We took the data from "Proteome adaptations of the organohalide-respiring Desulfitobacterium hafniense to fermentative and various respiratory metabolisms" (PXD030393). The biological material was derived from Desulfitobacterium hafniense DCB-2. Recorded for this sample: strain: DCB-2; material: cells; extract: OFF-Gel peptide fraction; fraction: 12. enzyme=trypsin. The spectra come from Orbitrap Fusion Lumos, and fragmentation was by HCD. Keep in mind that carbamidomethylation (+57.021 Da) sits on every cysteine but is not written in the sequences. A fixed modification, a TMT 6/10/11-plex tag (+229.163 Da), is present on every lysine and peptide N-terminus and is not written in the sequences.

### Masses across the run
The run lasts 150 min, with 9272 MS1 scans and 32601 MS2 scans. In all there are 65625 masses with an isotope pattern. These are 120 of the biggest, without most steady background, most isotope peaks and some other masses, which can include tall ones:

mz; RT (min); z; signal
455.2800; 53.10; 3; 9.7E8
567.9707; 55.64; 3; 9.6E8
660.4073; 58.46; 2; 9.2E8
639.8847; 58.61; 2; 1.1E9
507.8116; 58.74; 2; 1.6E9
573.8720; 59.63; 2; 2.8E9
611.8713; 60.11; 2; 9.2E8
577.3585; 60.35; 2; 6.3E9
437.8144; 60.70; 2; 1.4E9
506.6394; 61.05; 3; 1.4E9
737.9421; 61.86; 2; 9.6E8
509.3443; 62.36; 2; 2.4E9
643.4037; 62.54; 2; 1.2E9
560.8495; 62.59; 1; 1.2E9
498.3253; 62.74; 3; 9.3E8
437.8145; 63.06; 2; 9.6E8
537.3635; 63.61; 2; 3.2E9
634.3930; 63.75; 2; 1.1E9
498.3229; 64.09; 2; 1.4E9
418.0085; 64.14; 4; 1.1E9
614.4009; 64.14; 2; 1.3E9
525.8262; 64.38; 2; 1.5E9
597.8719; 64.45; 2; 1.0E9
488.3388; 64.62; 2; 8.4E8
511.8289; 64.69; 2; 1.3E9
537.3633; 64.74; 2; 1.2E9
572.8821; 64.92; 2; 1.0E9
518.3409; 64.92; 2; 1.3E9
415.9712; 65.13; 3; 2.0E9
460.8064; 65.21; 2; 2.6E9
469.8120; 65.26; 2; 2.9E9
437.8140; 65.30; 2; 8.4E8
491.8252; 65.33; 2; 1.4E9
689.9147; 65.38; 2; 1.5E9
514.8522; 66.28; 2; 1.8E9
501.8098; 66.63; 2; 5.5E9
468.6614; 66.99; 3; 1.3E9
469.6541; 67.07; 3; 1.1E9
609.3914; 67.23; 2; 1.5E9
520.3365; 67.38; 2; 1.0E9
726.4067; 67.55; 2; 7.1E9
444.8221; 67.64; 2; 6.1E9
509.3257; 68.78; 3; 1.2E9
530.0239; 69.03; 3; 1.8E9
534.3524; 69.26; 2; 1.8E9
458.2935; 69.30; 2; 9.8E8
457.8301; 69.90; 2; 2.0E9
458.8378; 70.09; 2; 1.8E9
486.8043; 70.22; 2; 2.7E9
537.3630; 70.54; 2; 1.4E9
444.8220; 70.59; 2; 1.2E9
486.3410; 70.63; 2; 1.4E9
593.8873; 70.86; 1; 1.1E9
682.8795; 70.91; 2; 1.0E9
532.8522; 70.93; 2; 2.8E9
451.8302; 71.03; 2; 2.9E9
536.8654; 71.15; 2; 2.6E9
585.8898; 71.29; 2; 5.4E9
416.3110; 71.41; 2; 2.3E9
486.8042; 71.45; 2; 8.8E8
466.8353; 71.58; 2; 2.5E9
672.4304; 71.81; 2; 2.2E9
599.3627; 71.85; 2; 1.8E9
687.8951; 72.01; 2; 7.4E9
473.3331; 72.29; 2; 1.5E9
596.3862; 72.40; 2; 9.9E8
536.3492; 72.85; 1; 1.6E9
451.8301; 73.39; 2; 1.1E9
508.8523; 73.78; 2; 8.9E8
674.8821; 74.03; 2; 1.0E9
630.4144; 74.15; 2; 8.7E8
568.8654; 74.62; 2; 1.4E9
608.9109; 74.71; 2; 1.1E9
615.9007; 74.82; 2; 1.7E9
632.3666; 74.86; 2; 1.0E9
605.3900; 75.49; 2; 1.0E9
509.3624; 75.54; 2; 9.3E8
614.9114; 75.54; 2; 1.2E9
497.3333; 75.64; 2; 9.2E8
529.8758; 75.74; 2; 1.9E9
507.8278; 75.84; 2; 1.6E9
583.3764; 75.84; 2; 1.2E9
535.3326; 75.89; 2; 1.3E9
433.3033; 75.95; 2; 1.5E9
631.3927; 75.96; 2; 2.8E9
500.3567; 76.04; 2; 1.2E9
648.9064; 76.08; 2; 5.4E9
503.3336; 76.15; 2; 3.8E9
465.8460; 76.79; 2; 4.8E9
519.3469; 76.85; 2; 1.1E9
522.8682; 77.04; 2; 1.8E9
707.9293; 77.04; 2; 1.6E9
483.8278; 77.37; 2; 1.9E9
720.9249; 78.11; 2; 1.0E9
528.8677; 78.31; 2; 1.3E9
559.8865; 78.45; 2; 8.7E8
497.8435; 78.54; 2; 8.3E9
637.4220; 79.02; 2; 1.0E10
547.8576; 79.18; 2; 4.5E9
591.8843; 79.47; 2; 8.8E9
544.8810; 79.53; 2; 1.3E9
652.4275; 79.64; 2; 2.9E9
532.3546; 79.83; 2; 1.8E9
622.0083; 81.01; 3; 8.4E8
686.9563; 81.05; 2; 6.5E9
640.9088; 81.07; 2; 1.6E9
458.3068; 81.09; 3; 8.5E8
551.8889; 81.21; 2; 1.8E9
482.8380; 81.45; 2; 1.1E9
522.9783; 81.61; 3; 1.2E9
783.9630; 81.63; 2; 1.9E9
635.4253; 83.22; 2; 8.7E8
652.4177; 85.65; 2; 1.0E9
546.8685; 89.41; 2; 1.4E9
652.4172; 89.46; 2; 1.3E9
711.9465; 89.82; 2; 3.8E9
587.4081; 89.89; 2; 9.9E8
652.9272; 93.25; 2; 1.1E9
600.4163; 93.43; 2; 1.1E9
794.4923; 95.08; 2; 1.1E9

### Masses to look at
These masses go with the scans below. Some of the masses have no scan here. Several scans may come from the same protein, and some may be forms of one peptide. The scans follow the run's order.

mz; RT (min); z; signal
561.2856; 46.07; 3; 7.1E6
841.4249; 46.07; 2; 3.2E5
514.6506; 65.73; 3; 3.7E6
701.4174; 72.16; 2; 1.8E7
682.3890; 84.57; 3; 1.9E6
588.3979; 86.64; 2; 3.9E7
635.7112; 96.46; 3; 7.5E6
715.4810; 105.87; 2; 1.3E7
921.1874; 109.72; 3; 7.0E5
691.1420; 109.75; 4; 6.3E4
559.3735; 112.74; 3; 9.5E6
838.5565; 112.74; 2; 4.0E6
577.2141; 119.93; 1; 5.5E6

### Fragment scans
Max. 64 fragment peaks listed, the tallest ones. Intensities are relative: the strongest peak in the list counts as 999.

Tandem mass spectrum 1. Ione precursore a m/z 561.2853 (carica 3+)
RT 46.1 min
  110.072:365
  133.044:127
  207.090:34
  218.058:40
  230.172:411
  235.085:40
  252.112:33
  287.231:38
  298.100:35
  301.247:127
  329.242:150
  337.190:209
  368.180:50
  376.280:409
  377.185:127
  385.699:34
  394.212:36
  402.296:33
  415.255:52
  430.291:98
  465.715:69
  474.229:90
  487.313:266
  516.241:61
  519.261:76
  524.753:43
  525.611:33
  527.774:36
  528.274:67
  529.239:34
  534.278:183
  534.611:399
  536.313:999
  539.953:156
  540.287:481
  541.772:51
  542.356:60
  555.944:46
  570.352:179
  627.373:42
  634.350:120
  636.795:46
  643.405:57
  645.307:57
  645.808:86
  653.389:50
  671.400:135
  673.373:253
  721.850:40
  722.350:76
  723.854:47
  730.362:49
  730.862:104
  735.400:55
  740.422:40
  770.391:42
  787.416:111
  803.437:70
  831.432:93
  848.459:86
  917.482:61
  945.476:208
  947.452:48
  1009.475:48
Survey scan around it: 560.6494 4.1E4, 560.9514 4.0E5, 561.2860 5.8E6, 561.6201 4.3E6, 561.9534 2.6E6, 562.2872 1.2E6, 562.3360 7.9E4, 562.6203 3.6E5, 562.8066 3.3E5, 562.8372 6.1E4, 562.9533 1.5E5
Ranked matches:
- VTGM[+15.9949]TCNHCK	almost certain
Protein: Copper ion binding protein (Dhaf_3726, B8FRI2)
Fragment ions: 376.280: y(1), 536.313: y(2), 673.373: y(3), 337.190: y(3)++, 787.416: y(4), 394.212: y(4)++, 947.452: y(5), 474.229: y(5)++, 524.753: y(6)++, 329.242: b(1), 430.291: b(2), 487.313: b(3), 634.350: b(4), 735.400: b(5), 1009.475: b(7), 770.391: y(4)-NH3, 385.699: y(4)-NH3++, 465.715: y(5)-NH3++, 516.241: y(6)-NH3++, 570.352: b(4)-CH4SO, 671.400: b(5)-CH4SO, 831.432: b(6)-CH4SO, 945.476: b(7)-CH4SO, 301.247: a(1), 402.296: a(2), 539.953: precursor-CH4SO+++, 252.112: int(NH), 298.100: int(HC), 110.072: imm. H, 133.044: imm. C(cam), 230.172: tag ion

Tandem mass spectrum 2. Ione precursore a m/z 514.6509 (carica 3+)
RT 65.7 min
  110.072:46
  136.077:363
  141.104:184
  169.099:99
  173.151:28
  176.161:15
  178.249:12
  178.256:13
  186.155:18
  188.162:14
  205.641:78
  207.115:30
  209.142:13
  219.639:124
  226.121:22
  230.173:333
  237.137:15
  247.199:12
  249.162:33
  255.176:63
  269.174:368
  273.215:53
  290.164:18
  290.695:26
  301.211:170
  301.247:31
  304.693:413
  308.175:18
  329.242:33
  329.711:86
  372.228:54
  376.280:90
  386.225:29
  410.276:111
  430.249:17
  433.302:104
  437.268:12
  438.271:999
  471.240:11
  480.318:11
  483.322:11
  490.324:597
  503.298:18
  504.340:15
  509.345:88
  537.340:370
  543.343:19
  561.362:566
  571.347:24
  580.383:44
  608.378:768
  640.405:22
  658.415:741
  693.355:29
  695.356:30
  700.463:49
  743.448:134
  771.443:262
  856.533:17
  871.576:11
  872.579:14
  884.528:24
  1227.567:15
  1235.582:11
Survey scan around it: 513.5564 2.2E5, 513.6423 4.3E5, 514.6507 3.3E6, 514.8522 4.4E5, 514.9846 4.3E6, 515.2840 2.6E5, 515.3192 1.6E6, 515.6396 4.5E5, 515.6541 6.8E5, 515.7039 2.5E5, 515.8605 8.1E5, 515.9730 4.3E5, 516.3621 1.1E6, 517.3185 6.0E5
Ranked matches:
- AHVAYIPAGGK	almost certain
Protein: GTP cyclohydrolase 1 (folE, B8FUX4)
Fragment ions: 376.280: y(1), 433.302: y(2), 490.324: y(3), 561.362: y(4), 658.415: y(5), 329.711: y(5)++, 301.211: b(1), 438.271: b(2), 219.639: b(2)++, 537.340: b(3), 269.174: b(3)++, 608.378: b(4), 304.693: b(4)++, 771.443: b(5), 386.225: b(5)++, 884.528: b(6), 273.215: a(1), 410.276: a(2), 509.345: a(3), 580.383: a(4), 743.448: a(5), 856.533: a(6), 141.104: int(PA-CO), 169.099: int(PA), 209.142: int(HV-CO), 226.121: int(PAG), 237.137: int(HV), 308.175: int(HVA), 471.240: int(HVAY), 110.072: imm. H, 136.077: imm. Y, 230.173: tag ion

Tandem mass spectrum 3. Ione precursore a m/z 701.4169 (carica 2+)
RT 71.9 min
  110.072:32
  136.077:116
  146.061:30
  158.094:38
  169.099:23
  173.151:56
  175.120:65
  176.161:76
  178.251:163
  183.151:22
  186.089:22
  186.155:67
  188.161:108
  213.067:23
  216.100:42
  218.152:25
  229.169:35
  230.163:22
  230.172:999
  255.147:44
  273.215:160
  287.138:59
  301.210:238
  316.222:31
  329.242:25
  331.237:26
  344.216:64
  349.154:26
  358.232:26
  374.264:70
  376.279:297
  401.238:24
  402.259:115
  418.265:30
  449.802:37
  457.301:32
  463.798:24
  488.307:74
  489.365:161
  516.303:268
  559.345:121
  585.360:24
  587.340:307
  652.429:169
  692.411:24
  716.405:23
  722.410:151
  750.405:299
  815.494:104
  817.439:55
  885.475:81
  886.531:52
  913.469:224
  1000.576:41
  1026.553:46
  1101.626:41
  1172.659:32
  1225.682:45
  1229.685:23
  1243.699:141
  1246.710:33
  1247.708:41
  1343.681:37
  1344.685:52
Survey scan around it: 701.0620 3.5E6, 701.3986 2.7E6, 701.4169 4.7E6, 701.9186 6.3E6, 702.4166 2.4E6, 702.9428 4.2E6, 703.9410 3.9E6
Ranked matches:
- ATNAYYIK	almost certain
Protein: Beta-lactamase domain protein (Dhaf_4704, B8FXU8)
Fragment ions: 376.279: y(1), 489.365: y(2), 652.429: y(3), 815.494: y(4), 886.531: y(5), 1000.576: y(6), 1101.626: y(7), 301.210: b(1), 402.259: b(2), 516.303: b(3), 587.340: b(4), 750.405: b(5), 913.469: b(6), 1026.553: b(7), 273.215: a(1), 374.264: a(2), 488.307: a(3), 559.345: a(4), 722.410: a(5), 885.475: a(6), 692.411: precursor-H2O++, 158.094: int(NA-CO), 186.089: int(NA), 216.100: int(TN), 287.138: int(TNA), 349.154: int(NAY), 136.077: imm. Y, 230.172: tag ion

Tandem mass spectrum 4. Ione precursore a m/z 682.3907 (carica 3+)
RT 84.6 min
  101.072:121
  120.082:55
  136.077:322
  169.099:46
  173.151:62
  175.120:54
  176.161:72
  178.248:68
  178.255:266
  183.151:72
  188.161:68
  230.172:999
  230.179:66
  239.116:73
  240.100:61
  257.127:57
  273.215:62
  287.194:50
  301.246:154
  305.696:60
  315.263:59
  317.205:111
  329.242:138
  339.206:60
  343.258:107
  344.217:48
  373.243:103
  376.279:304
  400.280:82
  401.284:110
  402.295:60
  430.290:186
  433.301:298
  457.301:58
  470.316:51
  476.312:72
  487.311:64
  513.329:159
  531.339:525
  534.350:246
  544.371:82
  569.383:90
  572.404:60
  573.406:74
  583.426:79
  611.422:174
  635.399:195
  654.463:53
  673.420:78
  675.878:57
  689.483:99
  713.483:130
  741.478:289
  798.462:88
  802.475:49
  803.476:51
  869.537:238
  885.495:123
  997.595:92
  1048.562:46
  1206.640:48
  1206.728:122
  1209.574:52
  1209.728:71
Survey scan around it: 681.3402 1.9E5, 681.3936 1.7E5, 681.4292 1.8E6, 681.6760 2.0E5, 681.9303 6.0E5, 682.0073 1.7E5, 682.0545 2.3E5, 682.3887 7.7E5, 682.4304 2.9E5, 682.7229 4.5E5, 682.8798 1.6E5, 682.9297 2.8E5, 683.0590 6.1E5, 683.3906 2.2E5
Ranked matches:
- SITPIQQYSYTTGK	almost certain
Protein: HTH OST-type domain-containing protein (Dhaf_2652, B8FW66)
Fragment ions: 376.279: y(1), 433.301: y(2), 534.350: y(3), 635.399: y(4), 798.462: y(5), 885.495: y(6), 1048.562: y(7), 317.205: b(1), 430.290: b(2), 531.339: b(3), 741.478: b(5), 869.537: b(6), 997.595: b(7), 513.329: b(3)-H2O, 402.295: a(2), 713.483: a(5), 257.127: int(QQ), 339.206: int(PIQ), 101.072: imm. Q, 136.077: imm. Y, 230.172: tag ion

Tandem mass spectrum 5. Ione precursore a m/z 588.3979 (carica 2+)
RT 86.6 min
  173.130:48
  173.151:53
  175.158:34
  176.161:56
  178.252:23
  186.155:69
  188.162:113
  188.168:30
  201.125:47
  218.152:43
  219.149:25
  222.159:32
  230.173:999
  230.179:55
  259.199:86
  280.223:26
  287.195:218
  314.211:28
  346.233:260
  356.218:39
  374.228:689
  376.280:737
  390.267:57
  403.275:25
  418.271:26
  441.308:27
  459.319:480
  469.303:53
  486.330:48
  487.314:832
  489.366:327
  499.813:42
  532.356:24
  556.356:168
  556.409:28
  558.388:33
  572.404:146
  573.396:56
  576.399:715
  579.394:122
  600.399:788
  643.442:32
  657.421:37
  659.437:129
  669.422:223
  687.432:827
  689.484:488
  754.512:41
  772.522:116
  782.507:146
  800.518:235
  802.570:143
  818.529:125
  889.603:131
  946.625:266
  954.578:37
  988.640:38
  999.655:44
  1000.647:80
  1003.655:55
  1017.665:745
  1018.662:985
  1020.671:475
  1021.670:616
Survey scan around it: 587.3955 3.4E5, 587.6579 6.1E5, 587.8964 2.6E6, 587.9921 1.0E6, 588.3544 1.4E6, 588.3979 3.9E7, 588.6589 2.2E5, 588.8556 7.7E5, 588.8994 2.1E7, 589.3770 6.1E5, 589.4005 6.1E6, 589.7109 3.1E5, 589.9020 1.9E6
Ranked matches:
- GSILSIK	almost certain
Protein: Binding-protein-dependent transport systems inner membrane component (Dhaf_0455, B8G1Z9)
Fragment ions: 376.280: y(1), 489.366: y(2), 576.399: y(3), 689.484: y(4), 802.570: y(5), 889.603: y(6), 287.195: b(1), 374.228: b(2), 487.314: b(3), 600.399: b(4), 687.432: b(5), 800.518: b(6), 558.388: y(3)-H2O, 356.218: b(2)-H2O, 469.303: b(3)-H2O, 669.422: b(5)-H2O, 782.507: b(6)-H2O, 259.199: a(1), 346.233: a(2), 459.319: a(3), 572.404: a(4), 659.437: a(5), 772.522: a(6), 579.394: precursor-H2O++, 173.130: int(SI-CO), 201.125: int(SI), 314.211: int(SIL), 230.173: tag ion

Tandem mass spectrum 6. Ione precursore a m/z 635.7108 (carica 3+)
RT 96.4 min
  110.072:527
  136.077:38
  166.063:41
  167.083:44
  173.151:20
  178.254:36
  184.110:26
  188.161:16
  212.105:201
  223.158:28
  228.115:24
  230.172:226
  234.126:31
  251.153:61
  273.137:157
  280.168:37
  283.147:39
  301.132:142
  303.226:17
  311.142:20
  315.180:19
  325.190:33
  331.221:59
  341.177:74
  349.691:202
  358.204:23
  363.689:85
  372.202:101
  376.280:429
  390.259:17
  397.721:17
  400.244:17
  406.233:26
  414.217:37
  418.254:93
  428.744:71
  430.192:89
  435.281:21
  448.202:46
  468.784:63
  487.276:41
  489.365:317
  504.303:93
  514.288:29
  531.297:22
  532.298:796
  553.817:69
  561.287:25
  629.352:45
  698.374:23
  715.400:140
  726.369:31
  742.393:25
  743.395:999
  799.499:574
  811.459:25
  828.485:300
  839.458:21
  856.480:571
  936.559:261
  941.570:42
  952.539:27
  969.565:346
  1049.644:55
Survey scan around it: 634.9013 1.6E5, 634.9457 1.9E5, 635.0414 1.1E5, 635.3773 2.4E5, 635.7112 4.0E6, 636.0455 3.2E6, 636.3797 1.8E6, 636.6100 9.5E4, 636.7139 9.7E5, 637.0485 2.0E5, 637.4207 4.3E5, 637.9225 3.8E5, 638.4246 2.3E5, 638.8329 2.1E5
Ranked matches:
- TSNPNIIHYFIK	almost certain
Protein: HTH OST-type domain-containing protein (Dhaf_2652, B8FW66)
Fragment ions: 376.280: y(1), 489.365: y(2), 799.499: y(4), 936.559: y(5), 468.784: y(5)++, 1049.644: y(6), 331.221: b(1), 418.254: b(2), 532.298: b(3), 629.352: b(4), 743.395: b(5), 856.480: b(6), 969.565: b(7), 553.817: b(8)++, 400.244: b(2)-H2O, 514.288: b(3)-H2O, 726.369: b(5)-NH3, 839.458: b(6)-NH3, 952.539: b(7)-NH3, 303.226: a(1), 390.259: a(2), 504.303: a(3), 715.400: a(5), 828.485: a(6), 941.570: a(7), 184.110: int(NP-CO), 212.105: int(NP), 223.158: int(IH-CO), 251.153: int(IH), 273.137: int(HY-CO), 283.147: int(YF-CO), 301.132: int(HY), 311.142: int(YF), 325.190: int(PNI), 414.217: int(IHY), 448.202: int(HYF), 561.287: int(IHYF), 110.072: imm. H, 136.077: imm. Y, 230.172: tag ion

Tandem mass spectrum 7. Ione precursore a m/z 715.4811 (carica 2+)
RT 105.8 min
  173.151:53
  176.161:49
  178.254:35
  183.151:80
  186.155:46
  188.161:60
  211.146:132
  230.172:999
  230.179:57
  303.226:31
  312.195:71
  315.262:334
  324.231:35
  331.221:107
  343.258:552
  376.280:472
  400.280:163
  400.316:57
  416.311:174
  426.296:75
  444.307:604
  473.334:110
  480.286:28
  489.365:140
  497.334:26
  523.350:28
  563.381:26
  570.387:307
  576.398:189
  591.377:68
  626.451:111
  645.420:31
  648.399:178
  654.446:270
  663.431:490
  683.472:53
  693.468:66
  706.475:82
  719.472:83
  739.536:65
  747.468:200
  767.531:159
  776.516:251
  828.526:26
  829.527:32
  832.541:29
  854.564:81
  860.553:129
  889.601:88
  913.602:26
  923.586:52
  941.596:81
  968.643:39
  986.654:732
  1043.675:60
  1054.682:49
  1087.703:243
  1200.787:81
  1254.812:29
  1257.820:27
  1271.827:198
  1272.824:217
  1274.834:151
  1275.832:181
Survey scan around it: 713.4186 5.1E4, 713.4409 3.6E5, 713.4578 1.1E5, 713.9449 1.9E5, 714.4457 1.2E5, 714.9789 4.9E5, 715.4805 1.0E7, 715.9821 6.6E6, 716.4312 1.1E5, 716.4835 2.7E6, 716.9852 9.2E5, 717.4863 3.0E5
Ranked matches:
- LTPLISSLK	almost certain
Protein: HTH OST-type domain-containing protein (Dhaf_2652, B8FW66)
Fragment ions: 376.280: y(1), 489.365: y(2), 576.398: y(3), 663.431: y(4), 776.516: y(5), 889.601: y(6), 986.654: y(7), 1087.703: y(8), 343.258: b(1), 444.307: b(2), 654.446: b(4), 767.531: b(5), 854.564: b(6), 941.596: b(7), 1054.682: b(8), 645.420: y(4)-H2O, 968.643: y(7)-H2O, 426.296: b(2)-H2O, 523.350: b(3)-H2O, 923.586: b(7)-H2O, 315.262: a(1), 416.311: a(2), 626.451: a(4), 739.536: a(5), 913.602: a(7), 706.475: precursor-H2O++, 183.151: int(PL-CO), 211.146: int(PL), 312.195: int(TPL), 324.231: int(PLI), 230.172: tag ion

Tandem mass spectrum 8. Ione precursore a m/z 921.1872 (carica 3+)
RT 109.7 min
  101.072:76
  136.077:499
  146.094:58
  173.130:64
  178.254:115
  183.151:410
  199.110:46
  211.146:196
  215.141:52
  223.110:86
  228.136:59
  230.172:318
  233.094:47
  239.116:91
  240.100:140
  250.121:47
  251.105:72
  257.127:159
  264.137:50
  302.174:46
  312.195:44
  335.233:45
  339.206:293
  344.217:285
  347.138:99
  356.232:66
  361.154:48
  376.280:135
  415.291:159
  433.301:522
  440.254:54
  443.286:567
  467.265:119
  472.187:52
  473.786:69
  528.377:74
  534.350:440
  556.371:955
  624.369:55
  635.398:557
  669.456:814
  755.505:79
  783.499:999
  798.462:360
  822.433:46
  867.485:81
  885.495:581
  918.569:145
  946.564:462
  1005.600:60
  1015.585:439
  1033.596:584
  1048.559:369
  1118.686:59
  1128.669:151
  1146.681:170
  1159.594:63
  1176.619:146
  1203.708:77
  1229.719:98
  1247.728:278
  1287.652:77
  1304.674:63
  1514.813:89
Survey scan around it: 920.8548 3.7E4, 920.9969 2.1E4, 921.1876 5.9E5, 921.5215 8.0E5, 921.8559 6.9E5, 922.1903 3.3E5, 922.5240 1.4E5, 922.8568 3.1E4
Against scan 4, the neutral mass is about 716.39 Da heavier. Recurring here: scan 4's y(1), y(2), y(3), y(4), y(5), y(6) and y(7). Moved by the same mass: scan 4's b(1) to 1033.596 (b(7) here), b(2) to 1146.681 (b(8) here), b(3) to 1247.728 (b(9) here).
Ranked matches:
- NVLLNYSITPIQQYSYTTGK	almost certain
Protein: HTH OST-type domain-containing protein (Dhaf_2652, B8FW66)
Fragment ions: 376.280: y(1), 433.301: y(2), 534.350: y(3), 635.398: y(4), 798.462: y(5), 885.495: y(6), 1048.559: y(7), 1176.619: y(8), 1304.674: y(9), 1514.813: y(11), 344.217: b(1), 443.286: b(2), 556.371: b(3), 669.456: b(4), 783.499: b(5), 946.564: b(6), 1033.596: b(7), 1146.681: b(8), 1247.728: b(9), 867.485: y(6)-H2O, 1159.594: y(8)-NH3, 1287.652: y(9)-NH3, 1015.585: b(7)-H2O, 1128.669: b(8)-H2O, 1229.719: b(9)-H2O, 415.291: a(2), 528.377: a(3), 755.505: a(5), 918.569: a(6), 1005.600: a(7), 1118.686: a(8), 183.151: int(PI-CO), 199.110: int(TP), 211.146: int(PI), 215.141: int(IT), 223.110: int(YS-CO), 228.136: int(LN), 233.094: int(YS-H2O), 251.105: int(YS), 257.127: int(QQ), 302.174: int(SIT), 312.195: int(ITP), 339.206: int(PIQ), 440.254: int(TPIQ), 467.265: int(PIQQ), 101.072: imm. Q, 136.077: imm. Y, 230.172: tag ion

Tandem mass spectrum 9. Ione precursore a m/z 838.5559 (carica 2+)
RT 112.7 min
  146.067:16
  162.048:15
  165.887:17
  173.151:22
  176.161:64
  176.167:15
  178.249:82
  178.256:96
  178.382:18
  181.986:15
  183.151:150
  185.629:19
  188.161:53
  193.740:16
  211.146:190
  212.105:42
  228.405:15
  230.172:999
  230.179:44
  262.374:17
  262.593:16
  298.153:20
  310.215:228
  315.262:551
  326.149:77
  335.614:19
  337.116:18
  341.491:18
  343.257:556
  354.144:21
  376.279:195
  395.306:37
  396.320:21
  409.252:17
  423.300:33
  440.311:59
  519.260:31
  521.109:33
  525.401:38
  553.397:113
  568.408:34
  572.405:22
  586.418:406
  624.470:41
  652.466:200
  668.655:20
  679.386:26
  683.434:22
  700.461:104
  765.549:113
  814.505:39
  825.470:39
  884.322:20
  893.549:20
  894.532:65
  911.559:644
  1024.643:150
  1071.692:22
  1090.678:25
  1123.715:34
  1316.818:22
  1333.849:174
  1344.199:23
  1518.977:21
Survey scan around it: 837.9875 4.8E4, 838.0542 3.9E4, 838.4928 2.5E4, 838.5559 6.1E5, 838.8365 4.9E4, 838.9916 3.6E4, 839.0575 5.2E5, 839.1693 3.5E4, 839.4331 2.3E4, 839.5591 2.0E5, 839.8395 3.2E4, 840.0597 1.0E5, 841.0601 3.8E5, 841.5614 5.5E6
Ranked matches:
- IPIVLPNNPLK	almost certain
Protein: Beta-lactamase domain protein (Dhaf_4704, B8FXU8)
Fragment ions: 376.279: y(1), 586.418: y(3), 700.461: y(4), 814.505: y(5), 911.559: y(6), 1024.643: y(7), 1123.715: y(8), 1333.849: y(10), 343.257: b(1), 440.311: b(2), 553.397: b(3), 652.466: b(4), 765.549: b(5), 568.408: y(3)-H2O, 683.434: y(4)-NH3, 894.532: y(6)-NH3, 1316.818: y(10)-NH3, 315.262: a(1), 525.401: a(3), 624.470: a(4), 183.151: int(PI-CO), 211.146: int(PI), 212.105: int(PN), 310.215: int(PIV), 326.149: int(PNN), 423.300: int(PIVL), 230.172: tag ion

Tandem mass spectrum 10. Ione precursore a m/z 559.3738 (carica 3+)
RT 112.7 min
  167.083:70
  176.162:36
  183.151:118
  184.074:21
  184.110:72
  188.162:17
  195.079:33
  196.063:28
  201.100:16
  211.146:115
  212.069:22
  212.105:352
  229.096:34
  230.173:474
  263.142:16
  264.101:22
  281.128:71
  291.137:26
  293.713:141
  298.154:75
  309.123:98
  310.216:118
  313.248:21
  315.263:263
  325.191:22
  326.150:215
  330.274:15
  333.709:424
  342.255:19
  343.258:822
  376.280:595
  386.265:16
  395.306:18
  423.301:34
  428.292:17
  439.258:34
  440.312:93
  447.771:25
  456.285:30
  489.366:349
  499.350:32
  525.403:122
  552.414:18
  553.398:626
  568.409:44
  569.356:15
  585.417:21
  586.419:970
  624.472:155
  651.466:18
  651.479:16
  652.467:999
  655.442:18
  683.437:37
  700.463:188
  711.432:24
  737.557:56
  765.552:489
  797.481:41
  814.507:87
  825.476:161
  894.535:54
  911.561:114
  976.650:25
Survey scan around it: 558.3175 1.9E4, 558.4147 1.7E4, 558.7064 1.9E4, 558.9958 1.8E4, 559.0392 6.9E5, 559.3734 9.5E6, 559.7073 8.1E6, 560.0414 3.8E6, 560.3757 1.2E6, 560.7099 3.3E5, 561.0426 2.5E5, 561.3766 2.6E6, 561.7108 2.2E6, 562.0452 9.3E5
The same neutral mass as scan 9, at another charge and at about the same time. Shared peaks include that scan's b(3), b(4), b(5), y(1), y(3), y(4), y(5) and y(6).
Ranked matches:
- IPIVLPNNPLK	almost certain
Protein: Beta-lactamase domain protein (Dhaf_4704, B8FXU8)
Fragment ions: 376.280: y(1), 489.366: y(2), 586.419: y(3), 293.713: y(3)++, 700.463: y(4), 814.507: y(5), 911.561: y(6), 456.285: y(6)++, 343.258: b(1), 440.312: b(2), 553.398: b(3), 652.467: b(4), 765.552: b(5), 976.650: b(7), 568.409: y(3)-H2O, 683.437: y(4)-NH3, 797.481: y(5)-NH3, 894.535: y(6)-NH3, 447.771: y(6)-NH3++, 315.263: a(1), 525.403: a(3), 624.472: a(4), 737.557: a(5), 183.151: int(PI-CO), 184.110: int(PN-CO), 201.100: int(NN-CO), 211.146: int(PI), 212.105: int(PN), 229.096: int(NN), 310.216: int(PIV), 325.191: int(LPN), 326.150: int(PNN), 423.301: int(PIVL), 230.173: tag ion

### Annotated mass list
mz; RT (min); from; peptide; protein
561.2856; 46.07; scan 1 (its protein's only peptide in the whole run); VTGM[+15.9949]TCNHCK; Copper ion binding protein (B8FRI2) (rests on one peptide)
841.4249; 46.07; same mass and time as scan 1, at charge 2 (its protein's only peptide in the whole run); VTGM[+15.9949]TCNHCK; Copper ion binding protein (B8FRI2) (rests on one peptide)
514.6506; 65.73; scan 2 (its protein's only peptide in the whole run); AHVAYIPAGGK; folE (rests on one peptide)
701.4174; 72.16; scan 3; ATNAYYIK; Beta-lactamase domain protein (B8FXU8)
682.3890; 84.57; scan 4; SITPIQQYSYTTGK; HTH OST-type domain-containing protein (B8FW66)
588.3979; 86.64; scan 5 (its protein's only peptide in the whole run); GSILSIK; Binding-protein-dependent transport systems inner membrane component (B8G1Z9) (rests on one peptide)
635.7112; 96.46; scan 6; TSNPNIIHYFIK; HTH OST-type domain-containing protein (B8FW66)
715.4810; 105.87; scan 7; LTPLISSLK; HTH OST-type domain-containing protein (B8FW66)
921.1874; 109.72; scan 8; NVLLNYSITPIQQYSYTTGK; HTH OST-type domain-containing protein (B8FW66)
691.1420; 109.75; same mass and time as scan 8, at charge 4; NVLLNYSITPIQQYSYTTGK; HTH OST-type domain-containing protein (B8FW66)
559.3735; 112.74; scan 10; IPIVLPNNPLK; Beta-lactamase domain protein (B8FXU8)
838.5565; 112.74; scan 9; IPIVLPNNPLK; Beta-lactamase domain protein (B8FXU8)
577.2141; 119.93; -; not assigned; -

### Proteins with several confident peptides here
- Scans 3, 9 and 10: 2 peptides of Beta-lactamase domain protein (Dhaf_4704, B8FXU8). These scans cover residues 12-30 of its 325 residues.
- Scans 4, 6, 7 and 8: 4 peptides of HTH OST-type domain-containing protein (Dhaf_2652, B8FW66). These scans cover residues 53-72, 219-227 and 236-247 of its 253 residues.